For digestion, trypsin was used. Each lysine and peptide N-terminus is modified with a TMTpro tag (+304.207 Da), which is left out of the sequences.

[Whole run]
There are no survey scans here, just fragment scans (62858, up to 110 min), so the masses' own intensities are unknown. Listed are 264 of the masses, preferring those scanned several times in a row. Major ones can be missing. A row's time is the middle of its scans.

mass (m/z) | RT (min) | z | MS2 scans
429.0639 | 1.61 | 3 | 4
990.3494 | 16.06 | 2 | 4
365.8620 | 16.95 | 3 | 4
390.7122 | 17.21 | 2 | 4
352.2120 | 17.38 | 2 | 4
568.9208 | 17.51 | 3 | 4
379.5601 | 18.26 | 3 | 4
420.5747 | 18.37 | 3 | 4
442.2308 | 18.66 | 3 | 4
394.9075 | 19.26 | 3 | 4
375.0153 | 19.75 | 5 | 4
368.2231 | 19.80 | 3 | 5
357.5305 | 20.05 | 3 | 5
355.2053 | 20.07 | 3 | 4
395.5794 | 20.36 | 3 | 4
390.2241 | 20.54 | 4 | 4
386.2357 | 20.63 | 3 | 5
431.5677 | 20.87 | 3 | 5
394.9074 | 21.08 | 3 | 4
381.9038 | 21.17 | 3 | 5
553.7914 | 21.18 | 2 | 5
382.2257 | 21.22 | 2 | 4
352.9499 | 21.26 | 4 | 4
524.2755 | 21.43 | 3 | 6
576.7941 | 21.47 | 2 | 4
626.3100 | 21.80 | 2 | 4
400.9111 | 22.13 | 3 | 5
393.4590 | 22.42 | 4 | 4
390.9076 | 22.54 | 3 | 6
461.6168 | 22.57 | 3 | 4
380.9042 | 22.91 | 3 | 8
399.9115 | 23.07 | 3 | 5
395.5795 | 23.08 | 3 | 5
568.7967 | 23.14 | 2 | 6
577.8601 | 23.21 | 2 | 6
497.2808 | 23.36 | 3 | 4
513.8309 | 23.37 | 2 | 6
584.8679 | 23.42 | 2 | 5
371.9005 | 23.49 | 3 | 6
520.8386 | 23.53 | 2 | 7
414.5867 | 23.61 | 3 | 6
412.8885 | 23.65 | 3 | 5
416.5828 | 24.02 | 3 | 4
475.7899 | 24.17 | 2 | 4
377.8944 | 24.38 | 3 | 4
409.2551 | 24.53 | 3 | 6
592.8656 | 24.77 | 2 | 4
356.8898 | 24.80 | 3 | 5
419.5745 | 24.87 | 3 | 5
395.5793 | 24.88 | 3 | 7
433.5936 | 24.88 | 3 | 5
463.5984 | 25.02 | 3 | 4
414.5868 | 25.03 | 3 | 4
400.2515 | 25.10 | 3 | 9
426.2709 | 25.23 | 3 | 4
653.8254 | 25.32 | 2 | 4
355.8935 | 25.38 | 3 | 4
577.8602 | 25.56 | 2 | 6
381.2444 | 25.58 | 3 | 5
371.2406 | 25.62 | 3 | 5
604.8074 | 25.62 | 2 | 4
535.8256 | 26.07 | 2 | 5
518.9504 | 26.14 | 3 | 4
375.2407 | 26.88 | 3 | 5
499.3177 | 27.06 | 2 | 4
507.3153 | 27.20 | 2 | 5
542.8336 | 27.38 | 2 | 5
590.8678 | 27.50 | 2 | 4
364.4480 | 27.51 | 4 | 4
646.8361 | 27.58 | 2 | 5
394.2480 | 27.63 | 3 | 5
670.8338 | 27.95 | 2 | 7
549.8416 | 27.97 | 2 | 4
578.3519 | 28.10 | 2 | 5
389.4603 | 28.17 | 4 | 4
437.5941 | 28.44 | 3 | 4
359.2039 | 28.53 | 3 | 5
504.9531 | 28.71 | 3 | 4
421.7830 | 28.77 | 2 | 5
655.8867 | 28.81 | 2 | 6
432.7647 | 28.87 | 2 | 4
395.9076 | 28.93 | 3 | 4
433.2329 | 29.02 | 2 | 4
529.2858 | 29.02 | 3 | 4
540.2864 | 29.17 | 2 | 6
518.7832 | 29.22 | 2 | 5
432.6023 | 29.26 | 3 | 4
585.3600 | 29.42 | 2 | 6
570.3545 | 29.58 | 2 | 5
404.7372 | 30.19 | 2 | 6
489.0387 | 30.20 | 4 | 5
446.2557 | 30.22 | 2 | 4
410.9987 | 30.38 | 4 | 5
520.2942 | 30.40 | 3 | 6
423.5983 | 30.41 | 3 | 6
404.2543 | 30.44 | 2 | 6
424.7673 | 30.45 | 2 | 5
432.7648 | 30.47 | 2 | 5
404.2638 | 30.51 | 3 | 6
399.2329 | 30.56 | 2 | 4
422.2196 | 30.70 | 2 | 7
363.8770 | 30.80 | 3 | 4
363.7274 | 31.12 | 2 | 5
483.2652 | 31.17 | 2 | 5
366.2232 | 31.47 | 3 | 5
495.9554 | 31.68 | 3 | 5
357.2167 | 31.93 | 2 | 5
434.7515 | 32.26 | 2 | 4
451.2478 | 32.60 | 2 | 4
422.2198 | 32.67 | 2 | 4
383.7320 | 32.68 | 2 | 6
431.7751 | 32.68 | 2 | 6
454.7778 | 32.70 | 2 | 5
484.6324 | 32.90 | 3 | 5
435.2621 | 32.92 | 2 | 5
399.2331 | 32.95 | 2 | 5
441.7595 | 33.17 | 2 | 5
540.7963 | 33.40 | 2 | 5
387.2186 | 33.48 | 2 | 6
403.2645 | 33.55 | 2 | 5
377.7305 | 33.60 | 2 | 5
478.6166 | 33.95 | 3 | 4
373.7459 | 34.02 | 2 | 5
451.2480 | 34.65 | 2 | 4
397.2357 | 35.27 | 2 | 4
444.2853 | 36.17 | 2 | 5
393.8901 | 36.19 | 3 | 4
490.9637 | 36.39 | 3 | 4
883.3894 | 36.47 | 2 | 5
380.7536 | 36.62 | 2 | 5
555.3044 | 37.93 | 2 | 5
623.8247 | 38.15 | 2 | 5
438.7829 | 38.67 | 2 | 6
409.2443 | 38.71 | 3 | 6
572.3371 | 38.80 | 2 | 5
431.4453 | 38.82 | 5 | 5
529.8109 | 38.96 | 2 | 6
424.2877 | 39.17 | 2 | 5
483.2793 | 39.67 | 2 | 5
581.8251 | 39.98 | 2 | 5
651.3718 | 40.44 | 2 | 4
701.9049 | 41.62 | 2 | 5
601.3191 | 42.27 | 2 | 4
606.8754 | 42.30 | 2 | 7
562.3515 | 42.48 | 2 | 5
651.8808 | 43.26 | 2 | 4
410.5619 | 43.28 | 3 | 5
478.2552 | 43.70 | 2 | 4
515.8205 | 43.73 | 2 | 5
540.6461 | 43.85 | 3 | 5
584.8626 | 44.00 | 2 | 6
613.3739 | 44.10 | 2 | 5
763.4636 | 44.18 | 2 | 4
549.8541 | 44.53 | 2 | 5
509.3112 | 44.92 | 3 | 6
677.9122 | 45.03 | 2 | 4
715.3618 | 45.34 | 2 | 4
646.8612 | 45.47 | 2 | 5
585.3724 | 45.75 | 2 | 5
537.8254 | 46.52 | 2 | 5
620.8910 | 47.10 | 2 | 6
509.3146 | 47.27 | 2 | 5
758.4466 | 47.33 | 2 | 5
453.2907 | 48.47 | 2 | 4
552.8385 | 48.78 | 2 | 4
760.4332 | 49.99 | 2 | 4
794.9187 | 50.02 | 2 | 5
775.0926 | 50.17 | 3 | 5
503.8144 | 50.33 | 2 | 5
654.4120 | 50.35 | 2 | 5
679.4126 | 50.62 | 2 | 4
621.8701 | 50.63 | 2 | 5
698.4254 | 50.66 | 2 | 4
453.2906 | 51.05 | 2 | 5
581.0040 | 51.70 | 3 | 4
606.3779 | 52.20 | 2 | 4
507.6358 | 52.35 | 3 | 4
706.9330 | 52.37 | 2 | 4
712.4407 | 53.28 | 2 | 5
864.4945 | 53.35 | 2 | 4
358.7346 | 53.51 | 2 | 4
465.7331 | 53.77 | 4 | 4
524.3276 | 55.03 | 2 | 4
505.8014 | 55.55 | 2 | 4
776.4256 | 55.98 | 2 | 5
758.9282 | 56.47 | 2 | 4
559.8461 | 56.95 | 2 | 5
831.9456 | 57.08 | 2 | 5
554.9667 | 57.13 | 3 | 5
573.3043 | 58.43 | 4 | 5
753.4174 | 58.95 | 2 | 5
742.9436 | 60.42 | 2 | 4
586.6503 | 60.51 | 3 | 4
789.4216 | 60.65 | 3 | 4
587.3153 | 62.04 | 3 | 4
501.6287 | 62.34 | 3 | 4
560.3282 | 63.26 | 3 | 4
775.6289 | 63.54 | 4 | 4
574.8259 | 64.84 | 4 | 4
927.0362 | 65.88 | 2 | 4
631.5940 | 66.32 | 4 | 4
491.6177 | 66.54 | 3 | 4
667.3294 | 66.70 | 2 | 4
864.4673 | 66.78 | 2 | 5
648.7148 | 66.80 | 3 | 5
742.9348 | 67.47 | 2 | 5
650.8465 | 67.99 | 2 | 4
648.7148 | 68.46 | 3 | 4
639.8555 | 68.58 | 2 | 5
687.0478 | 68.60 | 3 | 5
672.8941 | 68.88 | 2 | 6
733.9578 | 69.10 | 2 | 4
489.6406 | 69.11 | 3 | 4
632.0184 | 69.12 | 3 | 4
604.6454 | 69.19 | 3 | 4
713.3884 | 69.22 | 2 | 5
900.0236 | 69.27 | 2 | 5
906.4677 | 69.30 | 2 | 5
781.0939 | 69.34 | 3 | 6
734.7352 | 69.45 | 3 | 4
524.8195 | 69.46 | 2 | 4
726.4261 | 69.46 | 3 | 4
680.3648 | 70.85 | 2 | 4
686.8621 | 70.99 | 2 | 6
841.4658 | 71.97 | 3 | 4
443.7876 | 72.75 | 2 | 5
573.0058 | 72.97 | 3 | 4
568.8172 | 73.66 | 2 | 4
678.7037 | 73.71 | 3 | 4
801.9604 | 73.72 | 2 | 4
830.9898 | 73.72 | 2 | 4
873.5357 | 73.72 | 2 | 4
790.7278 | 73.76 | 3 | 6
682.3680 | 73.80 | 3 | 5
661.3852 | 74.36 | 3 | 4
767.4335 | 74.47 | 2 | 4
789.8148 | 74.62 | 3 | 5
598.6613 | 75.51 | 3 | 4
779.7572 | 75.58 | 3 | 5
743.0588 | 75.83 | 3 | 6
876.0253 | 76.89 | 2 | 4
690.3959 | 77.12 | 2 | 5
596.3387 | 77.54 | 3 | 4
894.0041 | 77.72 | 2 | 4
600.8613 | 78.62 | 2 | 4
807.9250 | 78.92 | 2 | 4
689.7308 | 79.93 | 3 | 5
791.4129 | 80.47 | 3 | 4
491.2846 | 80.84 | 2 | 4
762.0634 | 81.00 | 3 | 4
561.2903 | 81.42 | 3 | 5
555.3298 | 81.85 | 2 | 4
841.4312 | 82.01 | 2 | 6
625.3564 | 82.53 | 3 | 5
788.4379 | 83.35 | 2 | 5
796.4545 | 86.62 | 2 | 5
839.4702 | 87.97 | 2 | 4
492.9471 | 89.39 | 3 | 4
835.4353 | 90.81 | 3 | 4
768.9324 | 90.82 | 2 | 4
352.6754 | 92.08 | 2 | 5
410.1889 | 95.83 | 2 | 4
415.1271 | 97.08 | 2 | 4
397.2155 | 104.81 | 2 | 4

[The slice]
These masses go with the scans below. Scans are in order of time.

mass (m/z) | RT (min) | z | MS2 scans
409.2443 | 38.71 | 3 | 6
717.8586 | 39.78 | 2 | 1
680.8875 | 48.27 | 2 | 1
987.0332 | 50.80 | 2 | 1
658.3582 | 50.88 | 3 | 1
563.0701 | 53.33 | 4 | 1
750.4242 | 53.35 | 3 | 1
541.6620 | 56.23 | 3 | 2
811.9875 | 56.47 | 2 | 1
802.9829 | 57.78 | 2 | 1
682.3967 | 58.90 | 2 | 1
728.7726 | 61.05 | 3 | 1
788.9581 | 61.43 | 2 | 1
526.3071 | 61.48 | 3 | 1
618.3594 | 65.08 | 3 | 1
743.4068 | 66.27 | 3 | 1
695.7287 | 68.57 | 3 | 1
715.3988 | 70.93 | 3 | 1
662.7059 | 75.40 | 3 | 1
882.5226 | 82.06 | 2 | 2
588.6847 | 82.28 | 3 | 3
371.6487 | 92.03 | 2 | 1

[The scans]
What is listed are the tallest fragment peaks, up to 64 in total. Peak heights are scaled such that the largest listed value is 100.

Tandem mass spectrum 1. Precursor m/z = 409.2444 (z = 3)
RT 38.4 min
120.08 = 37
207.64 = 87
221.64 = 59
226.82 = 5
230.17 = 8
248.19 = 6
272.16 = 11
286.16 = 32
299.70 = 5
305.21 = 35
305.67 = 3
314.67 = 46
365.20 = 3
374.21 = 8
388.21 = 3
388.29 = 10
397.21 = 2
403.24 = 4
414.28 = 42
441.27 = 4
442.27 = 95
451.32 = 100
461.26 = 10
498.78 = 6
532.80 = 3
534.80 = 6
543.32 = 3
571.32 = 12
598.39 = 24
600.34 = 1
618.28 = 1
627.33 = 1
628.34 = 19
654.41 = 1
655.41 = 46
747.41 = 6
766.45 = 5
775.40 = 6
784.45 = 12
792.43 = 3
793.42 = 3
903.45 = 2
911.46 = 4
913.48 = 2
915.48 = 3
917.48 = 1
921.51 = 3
Peptide call: unidentified

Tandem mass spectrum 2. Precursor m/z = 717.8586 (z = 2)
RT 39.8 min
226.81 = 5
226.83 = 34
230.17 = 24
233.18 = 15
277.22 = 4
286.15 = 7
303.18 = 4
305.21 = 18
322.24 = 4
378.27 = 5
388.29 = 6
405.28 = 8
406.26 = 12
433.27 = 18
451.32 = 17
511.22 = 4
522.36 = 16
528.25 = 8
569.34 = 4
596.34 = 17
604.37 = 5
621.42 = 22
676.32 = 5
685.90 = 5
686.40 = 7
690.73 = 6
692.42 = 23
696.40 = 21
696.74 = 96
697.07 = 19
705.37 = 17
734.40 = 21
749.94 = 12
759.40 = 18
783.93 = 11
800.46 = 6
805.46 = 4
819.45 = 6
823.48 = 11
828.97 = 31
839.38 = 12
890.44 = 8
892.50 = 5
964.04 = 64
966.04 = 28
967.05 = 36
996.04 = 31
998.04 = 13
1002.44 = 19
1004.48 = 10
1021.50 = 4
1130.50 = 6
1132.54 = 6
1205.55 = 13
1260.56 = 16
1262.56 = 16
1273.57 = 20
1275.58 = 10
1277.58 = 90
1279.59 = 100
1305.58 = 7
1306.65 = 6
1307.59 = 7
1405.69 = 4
Peptide call: QYYMNQQR
Confidence: 0.90
Fragment annotation: [(286.15, "y2-NH3"), (303.18, "y2"), (305.21, "tag ion"), (405.28, "a1"), (433.27, "b1"), (528.25, "y4-NH3"), (596.34, "b2"), (676.32, "y5"), (759.40, "b3"), (839.38, "y6"), (890.44, "b4"), (1002.44, "y7"), (1004.48, "b5"), (1132.54, "b6")]

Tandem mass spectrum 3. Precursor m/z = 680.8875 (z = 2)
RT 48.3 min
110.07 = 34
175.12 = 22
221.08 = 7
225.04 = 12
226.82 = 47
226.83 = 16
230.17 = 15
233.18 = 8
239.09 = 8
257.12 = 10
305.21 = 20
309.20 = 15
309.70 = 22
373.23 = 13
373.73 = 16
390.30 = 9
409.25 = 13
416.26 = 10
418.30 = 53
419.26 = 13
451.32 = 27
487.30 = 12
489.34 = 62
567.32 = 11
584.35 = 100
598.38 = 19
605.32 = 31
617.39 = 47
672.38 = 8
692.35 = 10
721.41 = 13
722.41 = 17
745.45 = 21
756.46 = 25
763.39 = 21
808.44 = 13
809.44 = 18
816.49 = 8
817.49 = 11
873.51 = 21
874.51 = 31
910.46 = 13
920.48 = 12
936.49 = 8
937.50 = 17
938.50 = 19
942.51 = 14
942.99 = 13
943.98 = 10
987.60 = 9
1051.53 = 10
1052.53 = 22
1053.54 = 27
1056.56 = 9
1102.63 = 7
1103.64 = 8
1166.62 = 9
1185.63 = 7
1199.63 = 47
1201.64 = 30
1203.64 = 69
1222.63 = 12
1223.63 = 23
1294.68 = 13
Peptide call: NADSAFK
Confidence: 0.90
Fragment annotation: [(305.21, "tag ion"), (419.26, "b1"), (451.32, "y1"), (598.38, "y2"), (605.32, "b3"), (672.38, "precursor-NH3(2+)"), (692.35, "b4"), (756.46, "y4"), (763.39, "b5"), (910.46, "b6"), (942.51, "y6")]
Another precursor seems to contribute: LAQQAGIDQSHPALQR, 3+, precursor 679.71. Ions: y1 175.12, y3 416.26, y4 487.30, b2 489.34, y5 584.35, b3 617.39, y6 721.41, b4 745.45, y7 808.44, b5 816.49, b6 873.51, y8 936.49, y9 1051.53

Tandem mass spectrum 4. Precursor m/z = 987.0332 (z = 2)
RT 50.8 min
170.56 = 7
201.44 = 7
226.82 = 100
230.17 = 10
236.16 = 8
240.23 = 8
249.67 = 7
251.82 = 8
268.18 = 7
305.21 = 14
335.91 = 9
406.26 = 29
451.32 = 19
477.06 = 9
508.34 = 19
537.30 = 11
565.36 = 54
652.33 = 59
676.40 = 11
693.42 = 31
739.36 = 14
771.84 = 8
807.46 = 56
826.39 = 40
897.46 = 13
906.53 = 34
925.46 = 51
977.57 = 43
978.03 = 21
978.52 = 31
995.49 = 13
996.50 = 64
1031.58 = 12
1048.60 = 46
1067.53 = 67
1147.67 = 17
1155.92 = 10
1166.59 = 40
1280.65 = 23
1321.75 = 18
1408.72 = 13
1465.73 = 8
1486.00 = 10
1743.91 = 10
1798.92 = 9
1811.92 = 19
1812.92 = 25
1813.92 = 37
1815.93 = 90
Peptide call: TMDSSVAAVNQGGK
Confidence: 0.99
Fragment annotation: [(305.21, "tag ion"), (406.26, "b1"), (451.32, "y1"), (508.34, "y2"), (537.30, "b2"), (565.36, "y3"), (652.33, "b3"), (676.40, "y4-NH3"), (693.42, "y4"), (739.36, "b4"), (807.46, "y5"), (826.39, "b5"), (897.46, "a6"), (906.53, "y6"), (925.46, "b6"), (977.57, "y7"), (978.03, "precursor-H2O(2+)"), (978.52, "precursor-NH3(2+)"), (996.50, "b7"), (1031.58, "y8-NH3"), (1048.60, "y8"), (1067.53, "b8"), (1147.67, "y9"), (1166.59, "b9"), (1280.65, "b10"), (1321.75, "y11"), (1465.73, "b12")]

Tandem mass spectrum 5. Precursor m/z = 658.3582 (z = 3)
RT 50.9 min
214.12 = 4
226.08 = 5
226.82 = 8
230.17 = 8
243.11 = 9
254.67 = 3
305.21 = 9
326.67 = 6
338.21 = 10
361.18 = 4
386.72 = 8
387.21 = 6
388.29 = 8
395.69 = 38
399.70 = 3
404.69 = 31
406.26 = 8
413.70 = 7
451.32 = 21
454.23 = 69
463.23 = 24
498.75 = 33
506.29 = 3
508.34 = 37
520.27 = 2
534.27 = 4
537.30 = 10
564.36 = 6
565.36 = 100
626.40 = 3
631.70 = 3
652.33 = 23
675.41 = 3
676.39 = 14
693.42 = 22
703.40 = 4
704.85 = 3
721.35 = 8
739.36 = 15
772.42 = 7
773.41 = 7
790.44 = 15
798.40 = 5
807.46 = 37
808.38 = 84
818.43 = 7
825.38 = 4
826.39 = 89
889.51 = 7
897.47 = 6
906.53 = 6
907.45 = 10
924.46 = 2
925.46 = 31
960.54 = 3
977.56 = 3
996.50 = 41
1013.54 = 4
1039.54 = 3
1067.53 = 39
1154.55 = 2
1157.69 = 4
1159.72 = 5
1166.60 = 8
The same neutral mass as scan 4, in a different charge state and at about the same time. Recurring here: scan 4's b9, y1, y2, y3, y4, y5, y6 and y7.
Peptide call: TMDSSVAAVNQGGK
Confidence: 0.99
Fragment annotation: [(214.12, "internal-VN"), (243.11, "internal-NQ"), (254.67, "y2(2+)"), (305.21, "tag ion"), (406.26, "b1"), (451.32, "y1"), (508.34, "y2"), (537.30, "b2"), (565.36, "y3"), (652.33, "b3"), (675.41, "y4-H2O"), (676.39, "y4-NH3"), (693.42, "y4"), (721.35, "b4-H2O"), (739.36, "b4"), (790.44, "y5-NH3"), (798.40, "a5"), (807.46, "y5"), (808.38, "b5-H2O"), (826.39, "b5"), (889.51, "y6-NH3"), (897.47, "a6"), (906.53, "y6"), (907.45, "b6-H2O"), (925.46, "b6"), (960.54, "y7-NH3"), (977.56, "y7"), (996.50, "b7"), (1039.54, "a8"), (1067.53, "b8"), (1166.60, "b9")]

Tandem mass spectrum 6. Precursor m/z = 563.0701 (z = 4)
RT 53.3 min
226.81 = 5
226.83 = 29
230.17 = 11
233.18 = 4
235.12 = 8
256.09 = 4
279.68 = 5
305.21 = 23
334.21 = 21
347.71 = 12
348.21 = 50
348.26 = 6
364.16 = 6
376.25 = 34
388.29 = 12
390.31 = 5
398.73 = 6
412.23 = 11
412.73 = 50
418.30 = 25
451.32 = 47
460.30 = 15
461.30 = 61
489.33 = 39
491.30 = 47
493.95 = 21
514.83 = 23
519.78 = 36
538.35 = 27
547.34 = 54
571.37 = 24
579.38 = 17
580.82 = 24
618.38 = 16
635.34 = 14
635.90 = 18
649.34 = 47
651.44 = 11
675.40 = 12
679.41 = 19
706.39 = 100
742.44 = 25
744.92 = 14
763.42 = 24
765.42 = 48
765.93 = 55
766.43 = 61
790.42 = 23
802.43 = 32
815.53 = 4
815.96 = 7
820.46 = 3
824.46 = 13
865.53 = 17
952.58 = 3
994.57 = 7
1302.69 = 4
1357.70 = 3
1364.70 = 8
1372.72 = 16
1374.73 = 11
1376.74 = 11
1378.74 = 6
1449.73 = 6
Peptide call: IEVN(deam)GEGRHPLYQK
Confidence: 0.98
Fragment annotation: [(305.21, "tag ion"), (390.31, "a1"), (418.30, "b1"), (451.32, "y1"), (547.34, "b2"), (579.38, "y2"), (580.82, "b8(2+)"), (649.34, "b9(2+)"), (742.44, "y3"), (744.92, "y10(2+)"), (802.43, "y11(2+)"), (952.58, "y5"), (1376.74, "b10-H2O")]

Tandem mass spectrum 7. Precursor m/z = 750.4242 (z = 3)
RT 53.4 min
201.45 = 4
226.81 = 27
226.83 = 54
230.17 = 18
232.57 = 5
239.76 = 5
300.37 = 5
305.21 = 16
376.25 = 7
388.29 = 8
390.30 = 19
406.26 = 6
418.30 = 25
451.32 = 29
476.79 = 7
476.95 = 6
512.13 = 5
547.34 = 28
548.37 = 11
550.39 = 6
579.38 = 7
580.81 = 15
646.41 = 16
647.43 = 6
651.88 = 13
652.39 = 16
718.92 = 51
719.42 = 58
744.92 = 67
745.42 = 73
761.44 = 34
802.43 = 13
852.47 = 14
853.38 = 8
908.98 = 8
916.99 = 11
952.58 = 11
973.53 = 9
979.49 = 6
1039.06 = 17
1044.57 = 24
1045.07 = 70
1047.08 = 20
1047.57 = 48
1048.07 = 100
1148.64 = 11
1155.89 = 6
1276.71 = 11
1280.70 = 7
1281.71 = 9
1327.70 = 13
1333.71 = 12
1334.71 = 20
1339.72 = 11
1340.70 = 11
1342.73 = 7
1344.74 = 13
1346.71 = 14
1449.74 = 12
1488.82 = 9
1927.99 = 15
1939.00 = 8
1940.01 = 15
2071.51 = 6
The same neutral mass as scan 6, in a different charge state and at about the same time. The peaks in common include scan 6's b1, b2, b8(2+), y1, y2, y5, y10(2+) and y11(2+).
Peptide call: IEVN(deam)GEGRHPLYQK
Confidence: 0.99
Fragment annotation: [(305.21, "tag ion"), (390.30, "a1"), (418.30, "b1"), (451.32, "y1"), (476.79, "y5(2+)"), (547.34, "b2"), (579.38, "y2"), (580.81, "b8(2+)"), (646.41, "b3"), (651.88, "y8(2+)"), (652.39, "y8(2+) M+1"), (744.92, "y10(2+)"), (745.42, "b11-H2O(2+)"), (761.44, "b4"), (802.43, "y11(2+)"), (952.58, "y5"), (1488.82, "y10")]

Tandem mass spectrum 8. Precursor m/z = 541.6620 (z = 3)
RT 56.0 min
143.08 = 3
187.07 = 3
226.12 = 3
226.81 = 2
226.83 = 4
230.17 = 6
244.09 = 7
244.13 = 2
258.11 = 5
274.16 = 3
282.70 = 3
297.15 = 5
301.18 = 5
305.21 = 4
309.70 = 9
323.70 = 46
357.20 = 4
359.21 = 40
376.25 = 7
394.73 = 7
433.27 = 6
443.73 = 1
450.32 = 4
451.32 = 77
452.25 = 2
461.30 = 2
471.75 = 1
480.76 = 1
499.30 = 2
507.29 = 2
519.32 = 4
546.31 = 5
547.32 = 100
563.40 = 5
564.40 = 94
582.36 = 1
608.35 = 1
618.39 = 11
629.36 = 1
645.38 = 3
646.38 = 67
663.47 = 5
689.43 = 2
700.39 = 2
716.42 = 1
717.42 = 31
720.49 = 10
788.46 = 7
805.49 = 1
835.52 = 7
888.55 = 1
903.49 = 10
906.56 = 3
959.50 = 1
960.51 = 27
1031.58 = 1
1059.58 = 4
Peptide call: AGNVAADGVIK
Confidence: 0.99
Fragment annotation: [(143.08, "internal-AA"), (187.07, "internal-AD"), (244.09, "internal-ADG"), (258.11, "internal-AAD"), (282.70, "y2(2+)"), (305.21, "tag ion"), (376.25, "b1"), (433.27, "b2"), (451.32, "y1"), (519.32, "a3"), (547.32, "b3"), (564.40, "y2"), (618.39, "a4"), (629.36, "b4-NH3"), (646.38, "b4"), (663.47, "y3"), (689.43, "a5"), (700.39, "b5-NH3"), (717.42, "b5"), (720.49, "y4"), (788.46, "b6"), (835.52, "y5"), (888.55, "y6-H2O"), (903.49, "b7"), (906.56, "y6"), (960.51, "b8"), (1031.58, "a9"), (1059.58, "b9")]

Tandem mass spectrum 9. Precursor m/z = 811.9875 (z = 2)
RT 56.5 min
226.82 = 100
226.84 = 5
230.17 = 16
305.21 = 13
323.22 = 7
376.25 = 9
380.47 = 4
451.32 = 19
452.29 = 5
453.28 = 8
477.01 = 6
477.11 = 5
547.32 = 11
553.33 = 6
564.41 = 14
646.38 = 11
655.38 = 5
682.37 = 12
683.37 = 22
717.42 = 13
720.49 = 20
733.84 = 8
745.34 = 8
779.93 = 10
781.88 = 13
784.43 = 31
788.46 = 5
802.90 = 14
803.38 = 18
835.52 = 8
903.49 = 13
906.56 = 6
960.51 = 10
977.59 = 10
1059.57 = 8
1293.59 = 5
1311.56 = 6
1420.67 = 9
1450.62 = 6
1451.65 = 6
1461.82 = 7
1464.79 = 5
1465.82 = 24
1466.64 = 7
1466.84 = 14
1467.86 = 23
The same neutral mass as scan 8, in a different charge state. Recurring here: that scan's b7, b8, b9, y1, y2, y4, y5 and y6.
Peptide call: AGNVAADGVIK
Confidence: 0.99
Fragment annotation: [(305.21, "tag ion"), (376.25, "b1"), (451.32, "y1"), (547.32, "b3"), (564.41, "y2"), (646.38, "b4"), (717.42, "b5"), (720.49, "y4"), (788.46, "b6"), (835.52, "y5"), (903.49, "b7"), (906.56, "y6"), (960.51, "b8"), (977.59, "y7"), (1059.57, "b9")]

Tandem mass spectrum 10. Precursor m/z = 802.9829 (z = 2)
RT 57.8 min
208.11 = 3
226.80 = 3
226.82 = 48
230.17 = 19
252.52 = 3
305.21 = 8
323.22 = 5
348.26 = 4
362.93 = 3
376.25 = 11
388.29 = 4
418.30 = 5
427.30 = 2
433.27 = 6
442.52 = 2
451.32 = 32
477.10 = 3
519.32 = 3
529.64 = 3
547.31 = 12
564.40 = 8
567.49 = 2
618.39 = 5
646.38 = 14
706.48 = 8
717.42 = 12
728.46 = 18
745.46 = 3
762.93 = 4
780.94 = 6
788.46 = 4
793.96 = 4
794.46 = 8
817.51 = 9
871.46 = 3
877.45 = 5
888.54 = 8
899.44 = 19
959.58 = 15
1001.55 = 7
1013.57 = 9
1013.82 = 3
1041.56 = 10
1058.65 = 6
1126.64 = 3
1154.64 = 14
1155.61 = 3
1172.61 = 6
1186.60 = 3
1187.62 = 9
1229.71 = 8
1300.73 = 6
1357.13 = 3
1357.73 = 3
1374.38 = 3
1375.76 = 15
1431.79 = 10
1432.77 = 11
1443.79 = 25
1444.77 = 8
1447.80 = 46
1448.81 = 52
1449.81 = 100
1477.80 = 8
Against scan 9, the neutral mass is about 18.01 Da lighter. The peaks in common include scan 9's b1, b3, b4, b5, b6, y1 and y2. Moved by the same mass: that scan's b9 to 1041.56, y5 to 817.51, y6 to 888.54, y7 to 959.58.
Peptide call: AGNVAAD(-h2o)GVIK
Confidence: 0.85
Fragment annotation: [(305.21, "tag ion"), (348.26, "a1"), (376.25, "b1"), (433.27, "b2"), (451.32, "y1"), (519.32, "a3"), (547.31, "b3"), (564.40, "y2"), (618.39, "a4"), (646.38, "b4"), (717.42, "b5"), (788.46, "b6"), (794.46, "precursor-NH3(2+)"), (817.51, "y5"), (888.54, "y6"), (959.58, "y7"), (1013.57, "a9"), (1041.56, "b9"), (1058.65, "y8"), (1154.64, "b10"), (1229.71, "y10")]

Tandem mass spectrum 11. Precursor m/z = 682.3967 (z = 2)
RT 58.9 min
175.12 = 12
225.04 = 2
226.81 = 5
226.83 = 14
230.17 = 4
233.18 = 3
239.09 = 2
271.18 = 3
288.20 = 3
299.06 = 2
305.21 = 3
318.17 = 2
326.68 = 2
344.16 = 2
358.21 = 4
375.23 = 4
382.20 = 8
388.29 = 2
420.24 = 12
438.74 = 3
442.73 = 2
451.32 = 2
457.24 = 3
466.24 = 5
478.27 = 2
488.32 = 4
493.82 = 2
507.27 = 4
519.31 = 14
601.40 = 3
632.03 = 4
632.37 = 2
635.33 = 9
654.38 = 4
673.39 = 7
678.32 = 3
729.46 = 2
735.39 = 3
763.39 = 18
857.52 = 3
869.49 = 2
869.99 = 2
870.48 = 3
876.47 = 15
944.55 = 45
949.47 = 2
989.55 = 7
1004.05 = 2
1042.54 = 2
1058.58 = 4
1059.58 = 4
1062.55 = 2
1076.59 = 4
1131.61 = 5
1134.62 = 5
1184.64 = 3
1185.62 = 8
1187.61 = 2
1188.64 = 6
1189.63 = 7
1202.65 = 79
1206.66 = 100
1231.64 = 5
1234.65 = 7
Peptide call: DSQQLISLR
Confidence: 0.99
Fragment annotation: [(175.12, "y1"), (271.18, "y2-NH3"), (288.20, "y2"), (305.21, "tag ion"), (344.16, "internal-SQQ"), (358.21, "y3-NH3"), (375.23, "y3"), (420.24, "b1"), (457.24, "internal-SQQL"), (488.32, "y4"), (507.27, "b2"), (601.40, "y5"), (635.33, "b3"), (673.39, "precursor-H2O(2+)"), (729.46, "y6"), (735.39, "a4"), (763.39, "b4"), (857.52, "y7"), (876.47, "b5"), (944.55, "y8"), (989.55, "b6"), (1058.58, "b7-H2O"), (1059.58, "b7-H2O M+1"), (1076.59, "b7")]

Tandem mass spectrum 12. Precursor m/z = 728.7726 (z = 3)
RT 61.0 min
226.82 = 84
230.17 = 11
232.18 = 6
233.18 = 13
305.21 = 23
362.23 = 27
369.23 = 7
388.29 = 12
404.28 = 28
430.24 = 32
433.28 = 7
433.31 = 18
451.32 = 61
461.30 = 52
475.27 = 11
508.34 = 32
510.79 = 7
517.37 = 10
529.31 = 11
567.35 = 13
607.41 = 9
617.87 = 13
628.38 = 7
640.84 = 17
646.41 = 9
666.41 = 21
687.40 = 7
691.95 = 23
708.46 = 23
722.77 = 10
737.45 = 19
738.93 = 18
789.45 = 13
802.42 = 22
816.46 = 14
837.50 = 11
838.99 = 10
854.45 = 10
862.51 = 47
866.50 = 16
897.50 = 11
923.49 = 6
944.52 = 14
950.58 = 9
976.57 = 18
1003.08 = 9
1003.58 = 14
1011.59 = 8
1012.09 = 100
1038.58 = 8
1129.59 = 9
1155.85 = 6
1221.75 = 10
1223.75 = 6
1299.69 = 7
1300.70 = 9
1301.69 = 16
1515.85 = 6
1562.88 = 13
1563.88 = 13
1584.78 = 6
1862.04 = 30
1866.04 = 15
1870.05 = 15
Peptide call: GVPEDKLETVGK
Confidence: 0.99
Fragment annotation: [(305.21, "tag ion"), (362.23, "b1"), (433.31, "a2"), (451.32, "y1"), (461.30, "b2"), (508.34, "y2"), (607.41, "y3"), (617.87, "b6(2+)"), (687.40, "b4"), (691.95, "y7(2+)"), (708.46, "y4"), (722.77, "precursor-H2O(3+)"), (738.93, "b8(2+)"), (789.45, "b9(2+)"), (802.42, "b5"), (837.50, "y5"), (838.99, "b10(2+)"), (862.51, "y10(2+)"), (950.58, "y6")]

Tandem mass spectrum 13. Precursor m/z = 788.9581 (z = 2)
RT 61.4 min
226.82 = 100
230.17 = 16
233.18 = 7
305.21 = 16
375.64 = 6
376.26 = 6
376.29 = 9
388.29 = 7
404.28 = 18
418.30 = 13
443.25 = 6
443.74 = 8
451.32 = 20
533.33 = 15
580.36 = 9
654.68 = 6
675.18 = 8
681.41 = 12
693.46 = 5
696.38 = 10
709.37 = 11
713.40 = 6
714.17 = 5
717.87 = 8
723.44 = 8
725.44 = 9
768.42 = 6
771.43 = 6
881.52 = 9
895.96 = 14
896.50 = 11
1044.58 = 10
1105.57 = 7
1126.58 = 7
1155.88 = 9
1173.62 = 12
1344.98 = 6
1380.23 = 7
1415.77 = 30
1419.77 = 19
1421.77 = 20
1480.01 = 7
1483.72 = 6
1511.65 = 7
Peptide call: VEYSLTEK
Confidence: 0.99
Fragment annotation: [(305.21, "tag ion"), (376.29, "a1"), (404.28, "b1"), (451.32, "y1"), (533.33, "b2"), (580.36, "y2"), (681.41, "y3"), (696.38, "b3"), (881.52, "y5"), (896.50, "b5"), (1044.58, "y6"), (1126.58, "b7"), (1173.62, "y7")]

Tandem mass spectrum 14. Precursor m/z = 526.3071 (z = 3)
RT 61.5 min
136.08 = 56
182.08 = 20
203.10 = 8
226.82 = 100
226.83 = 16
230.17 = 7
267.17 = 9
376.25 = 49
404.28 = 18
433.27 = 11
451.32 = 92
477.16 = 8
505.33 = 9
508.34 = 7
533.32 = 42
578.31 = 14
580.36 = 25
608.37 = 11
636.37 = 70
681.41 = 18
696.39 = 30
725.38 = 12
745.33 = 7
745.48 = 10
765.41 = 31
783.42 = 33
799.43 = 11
The same neutral mass as scan 13, in a different charge state and at about the same time. Shared peaks include scan 13's b1, b2, b3, y1, y2 and y3.
Peptide call: VEYSLTEK
Confidence: 0.99
Fragment annotation: [(136.08, "immonium Y"), (404.28, "b1"), (451.32, "y1"), (505.33, "a2"), (533.32, "b2"), (578.31, "y7-H2O(2+)"), (580.36, "y2"), (681.41, "y3"), (696.39, "b3"), (765.41, "b4-H2O"), (783.42, "b4")]

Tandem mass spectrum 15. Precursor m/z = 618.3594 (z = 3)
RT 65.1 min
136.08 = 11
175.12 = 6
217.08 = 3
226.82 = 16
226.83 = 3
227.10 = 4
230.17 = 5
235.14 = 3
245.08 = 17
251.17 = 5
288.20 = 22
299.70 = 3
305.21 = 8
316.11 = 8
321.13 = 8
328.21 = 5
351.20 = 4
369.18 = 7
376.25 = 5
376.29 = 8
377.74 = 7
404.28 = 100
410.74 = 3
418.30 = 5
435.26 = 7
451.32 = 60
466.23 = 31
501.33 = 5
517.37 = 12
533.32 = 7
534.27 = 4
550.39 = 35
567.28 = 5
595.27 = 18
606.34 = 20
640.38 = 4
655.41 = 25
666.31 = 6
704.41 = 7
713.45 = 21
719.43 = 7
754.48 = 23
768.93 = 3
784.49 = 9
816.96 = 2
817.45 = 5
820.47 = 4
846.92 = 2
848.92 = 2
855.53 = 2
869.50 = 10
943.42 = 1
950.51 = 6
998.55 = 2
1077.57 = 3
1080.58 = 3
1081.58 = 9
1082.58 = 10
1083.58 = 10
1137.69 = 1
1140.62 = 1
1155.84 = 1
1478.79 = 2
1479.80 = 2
Peptide call: VPPGVDEAAYVK
Confidence: 0.99
Fragment annotation: [(136.08, "immonium Y"), (217.08, "internal-DE-CO"), (245.08, "internal-DE"), (305.21, "tag ion"), (316.11, "internal-DEA"), (351.20, "internal-PPGV"), (369.18, "internal-PGVD"), (376.29, "a1"), (404.28, "b1"), (451.32, "y1"), (466.23, "internal-PPGVD"), (501.33, "b2"), (550.39, "y2"), (595.27, "internal-PPGVDE"), (655.41, "b4"), (713.45, "y3"), (754.48, "b5"), (784.49, "y4"), (855.53, "y5"), (869.50, "b6"), (998.55, "b7"), (1081.58, "y7-H2O"), (1082.58, "y7-H2O M+1"), (1083.58, "y7-H2O M+2"), (1140.62, "b9")]

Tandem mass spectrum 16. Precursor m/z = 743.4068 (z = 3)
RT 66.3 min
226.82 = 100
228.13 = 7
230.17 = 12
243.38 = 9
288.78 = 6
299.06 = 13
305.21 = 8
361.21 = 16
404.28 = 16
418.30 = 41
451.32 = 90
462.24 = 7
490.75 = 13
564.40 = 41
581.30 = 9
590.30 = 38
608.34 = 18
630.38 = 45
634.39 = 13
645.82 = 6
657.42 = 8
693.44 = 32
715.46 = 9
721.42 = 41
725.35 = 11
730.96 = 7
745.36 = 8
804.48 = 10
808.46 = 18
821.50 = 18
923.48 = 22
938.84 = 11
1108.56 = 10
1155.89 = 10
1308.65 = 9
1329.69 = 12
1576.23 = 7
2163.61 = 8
Peptide call: VM(ox)GLSN(deam)GQAEVQELK
Confidence: 0.99
Fragment annotation: [(228.13, "internal-VQ"), (305.21, "tag ion"), (404.28, "b1"), (451.32, "y1"), (564.40, "y2"), (608.34, "b3"), (657.42, "b4-CH4SO"), (693.44, "y3"), (721.42, "b4"), (804.48, "y4-NH3"), (808.46, "b5"), (821.50, "y4"), (923.48, "b6"), (1108.56, "b8"), (1308.65, "b10")]

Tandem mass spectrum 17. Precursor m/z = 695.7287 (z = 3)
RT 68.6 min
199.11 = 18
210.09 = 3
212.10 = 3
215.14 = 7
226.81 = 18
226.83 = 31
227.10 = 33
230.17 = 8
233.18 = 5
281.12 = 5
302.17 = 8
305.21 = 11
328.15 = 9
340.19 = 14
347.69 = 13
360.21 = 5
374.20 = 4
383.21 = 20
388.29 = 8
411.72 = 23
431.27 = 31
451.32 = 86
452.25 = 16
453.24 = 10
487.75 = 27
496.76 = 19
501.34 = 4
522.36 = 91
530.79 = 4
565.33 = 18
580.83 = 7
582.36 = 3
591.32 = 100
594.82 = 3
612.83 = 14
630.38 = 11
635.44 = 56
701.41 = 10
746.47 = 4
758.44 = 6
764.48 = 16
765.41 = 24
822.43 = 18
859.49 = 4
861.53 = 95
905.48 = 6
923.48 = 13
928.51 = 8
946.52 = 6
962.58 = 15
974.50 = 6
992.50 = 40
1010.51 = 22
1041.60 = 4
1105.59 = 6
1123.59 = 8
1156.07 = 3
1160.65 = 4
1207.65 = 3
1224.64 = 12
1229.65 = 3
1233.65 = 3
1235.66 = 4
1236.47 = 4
Peptide call: M(ox)LEAGTSITPELAK
Confidence: 0.99
Fragment annotation: [(199.11, "internal-TP"), (215.14, "internal-IT"), (227.10, "internal-PE"), (302.17, "internal-TSI"), (305.21, "tag ion"), (328.15, "internal-TPE"), (340.19, "internal-PEL"), (431.27, "y5(2+)"), (451.32, "y1"), (452.25, "b1"), (501.34, "b2-CH4SO"), (522.36, "y2"), (565.33, "b2"), (630.38, "b3-CH4SO"), (635.44, "y3"), (701.41, "b4-CH4SO"), (746.47, "y4-H2O"), (758.44, "b5-CH4SO"), (764.48, "y4"), (765.41, "b4"), (822.43, "b5"), (859.49, "b6-CH4SO"), (861.53, "y5"), (905.48, "b6-H2O"), (923.48, "b6"), (946.52, "b7-CH4SO"), (962.58, "y6"), (992.50, "b7-H2O"), (1010.51, "b7"), (1105.59, "b8-H2O"), (1123.59, "b8"), (1160.65, "b9-CH4SO"), (1224.64, "b9")]

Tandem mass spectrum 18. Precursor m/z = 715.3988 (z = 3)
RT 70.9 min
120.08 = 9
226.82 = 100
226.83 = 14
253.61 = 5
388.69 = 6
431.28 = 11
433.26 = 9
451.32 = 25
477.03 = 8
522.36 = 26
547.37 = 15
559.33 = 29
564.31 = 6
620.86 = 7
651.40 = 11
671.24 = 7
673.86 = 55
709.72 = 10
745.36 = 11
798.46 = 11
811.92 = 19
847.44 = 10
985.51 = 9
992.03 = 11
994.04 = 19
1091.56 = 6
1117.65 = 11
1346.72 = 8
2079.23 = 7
Peptide call: RLESVLDNDFEAK
Confidence: 0.90
Fragment annotation: [(120.08, "immonium F"), (451.32, "y1"), (522.36, "y2"), (559.33, "b7(2+)"), (651.40, "y3"), (673.86, "b9(2+)"), (709.72, "precursor-NH3(3+)"), (798.46, "y4"), (811.92, "b11(2+)"), (847.44, "b12(2+)"), (1117.65, "b7"), (1346.72, "b9")]

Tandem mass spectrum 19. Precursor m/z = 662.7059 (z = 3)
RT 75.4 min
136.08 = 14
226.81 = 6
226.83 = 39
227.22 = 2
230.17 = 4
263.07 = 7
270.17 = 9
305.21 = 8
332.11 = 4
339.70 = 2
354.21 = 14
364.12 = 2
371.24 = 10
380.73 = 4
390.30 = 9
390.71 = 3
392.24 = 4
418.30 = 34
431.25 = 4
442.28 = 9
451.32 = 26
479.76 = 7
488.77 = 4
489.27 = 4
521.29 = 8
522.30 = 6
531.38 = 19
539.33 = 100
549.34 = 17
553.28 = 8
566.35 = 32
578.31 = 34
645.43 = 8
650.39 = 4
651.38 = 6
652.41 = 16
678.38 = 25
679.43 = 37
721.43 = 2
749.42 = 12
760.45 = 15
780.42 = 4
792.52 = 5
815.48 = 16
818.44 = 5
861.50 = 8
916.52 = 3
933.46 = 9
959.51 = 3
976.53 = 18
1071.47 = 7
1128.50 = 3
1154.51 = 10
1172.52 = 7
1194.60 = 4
Peptide call: LLNDTDM(ox)AIIDK
Confidence: 0.99
Fragment annotation: [(305.21, "tag ion"), (332.11, "internal-DTD"), (364.12, "internal-TDM(ox)"), (390.30, "a1"), (418.30, "b1"), (451.32, "y1"), (531.38, "b2"), (566.35, "y2"), (645.43, "b3"), (679.43, "y3"), (760.45, "b4"), (792.52, "y4"), (861.50, "b5"), (959.51, "b6-NH3"), (976.53, "b6"), (1194.60, "b8")]

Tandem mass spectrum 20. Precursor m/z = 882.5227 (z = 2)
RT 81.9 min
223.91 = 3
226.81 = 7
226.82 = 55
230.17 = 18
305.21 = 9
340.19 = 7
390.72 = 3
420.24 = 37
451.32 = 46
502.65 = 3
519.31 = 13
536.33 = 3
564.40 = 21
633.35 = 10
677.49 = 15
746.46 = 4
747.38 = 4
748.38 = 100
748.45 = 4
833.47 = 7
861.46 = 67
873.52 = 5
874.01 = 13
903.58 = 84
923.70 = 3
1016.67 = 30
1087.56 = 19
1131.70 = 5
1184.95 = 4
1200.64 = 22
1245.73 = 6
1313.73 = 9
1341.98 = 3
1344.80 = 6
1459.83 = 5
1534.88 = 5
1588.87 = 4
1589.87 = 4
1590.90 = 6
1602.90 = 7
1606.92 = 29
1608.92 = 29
Peptide call: DVNDLPELLK
Confidence: 0.99
Fragment annotation: [(305.21, "tag ion"), (340.19, "internal-LPE"), (420.24, "b1"), (451.32, "y1"), (519.31, "b2"), (564.40, "y2"), (633.35, "b3"), (677.49, "y3"), (748.38, "b4"), (833.47, "a5"), (861.46, "b5"), (873.52, "precursor-H2O(2+)"), (874.01, "precursor-NH3(2+)"), (903.58, "y5"), (1016.67, "y6"), (1087.56, "b7"), (1131.70, "y7"), (1200.64, "b8"), (1245.73, "y8"), (1313.73, "b9"), (1344.80, "y9")]

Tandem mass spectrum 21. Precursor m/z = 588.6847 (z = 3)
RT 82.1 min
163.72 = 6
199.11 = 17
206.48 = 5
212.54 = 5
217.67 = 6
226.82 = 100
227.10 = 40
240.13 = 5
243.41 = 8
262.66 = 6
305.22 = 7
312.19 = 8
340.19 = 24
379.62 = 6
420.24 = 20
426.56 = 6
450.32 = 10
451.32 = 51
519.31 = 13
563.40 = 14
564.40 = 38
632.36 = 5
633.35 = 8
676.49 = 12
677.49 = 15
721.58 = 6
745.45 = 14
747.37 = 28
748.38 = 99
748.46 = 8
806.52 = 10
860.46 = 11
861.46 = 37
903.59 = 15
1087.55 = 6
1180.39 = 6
Same neutral mass as scan 20, in a different charge state and at about the same time. Recurring here: that scan's b3, b4, b5, b7, y1, y2, y3 and y5.
Peptide call: DVNDLPELLK
Confidence: 0.99
Fragment annotation: [(199.11, "internal-PE-CO"), (227.10, "internal-PE"), (340.19, "internal-LPE"), (420.24, "b1"), (451.32, "y1"), (519.31, "b2"), (564.40, "y2"), (633.35, "b3"), (677.49, "y3"), (748.38, "b4"), (806.52, "y4"), (861.46, "b5"), (903.59, "y5"), (1087.55, "b7")]

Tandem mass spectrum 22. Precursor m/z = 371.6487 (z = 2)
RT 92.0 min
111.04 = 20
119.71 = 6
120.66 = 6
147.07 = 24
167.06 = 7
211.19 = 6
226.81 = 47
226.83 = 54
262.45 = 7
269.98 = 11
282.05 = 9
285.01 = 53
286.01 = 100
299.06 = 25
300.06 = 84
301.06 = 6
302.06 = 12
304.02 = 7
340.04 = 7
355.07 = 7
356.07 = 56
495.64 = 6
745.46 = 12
Peptide call: unassigned

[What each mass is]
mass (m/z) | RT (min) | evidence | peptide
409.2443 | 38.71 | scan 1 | unassigned
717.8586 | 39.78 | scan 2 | QYYMNQQR
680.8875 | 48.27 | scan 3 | NADSAFK
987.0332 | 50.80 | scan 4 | TMDSSVAAVNQGGK
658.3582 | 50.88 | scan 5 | TMDSSVAAVNQGGK
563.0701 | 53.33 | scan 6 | IEVN(deam)GEGRHPLYQK
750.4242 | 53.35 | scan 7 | IEVN(deam)GEGRHPLYQK
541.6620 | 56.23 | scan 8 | AGNVAADGVIK
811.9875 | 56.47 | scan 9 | AGNVAADGVIK
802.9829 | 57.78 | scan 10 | AGNVAAD(-h2o)GVIK
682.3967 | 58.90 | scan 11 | DSQQLISLR
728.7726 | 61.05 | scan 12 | GVPEDKLETVGK
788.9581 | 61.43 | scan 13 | VEYSLTEK
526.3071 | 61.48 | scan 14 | VEYSLTEK
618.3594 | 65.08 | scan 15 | VPPGVDEAAYVK
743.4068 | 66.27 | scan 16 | VM(ox)GLSN(deam)GQAEVQELK
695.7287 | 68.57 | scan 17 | M(ox)LEAGTSITPELAK
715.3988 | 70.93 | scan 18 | RLESVLDNDFEAK
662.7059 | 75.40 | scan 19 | LLNDTDM(ox)AIIDK
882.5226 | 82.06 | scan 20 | DVNDLPELLK
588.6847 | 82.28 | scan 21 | DVNDLPELLK
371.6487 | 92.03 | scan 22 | unassigned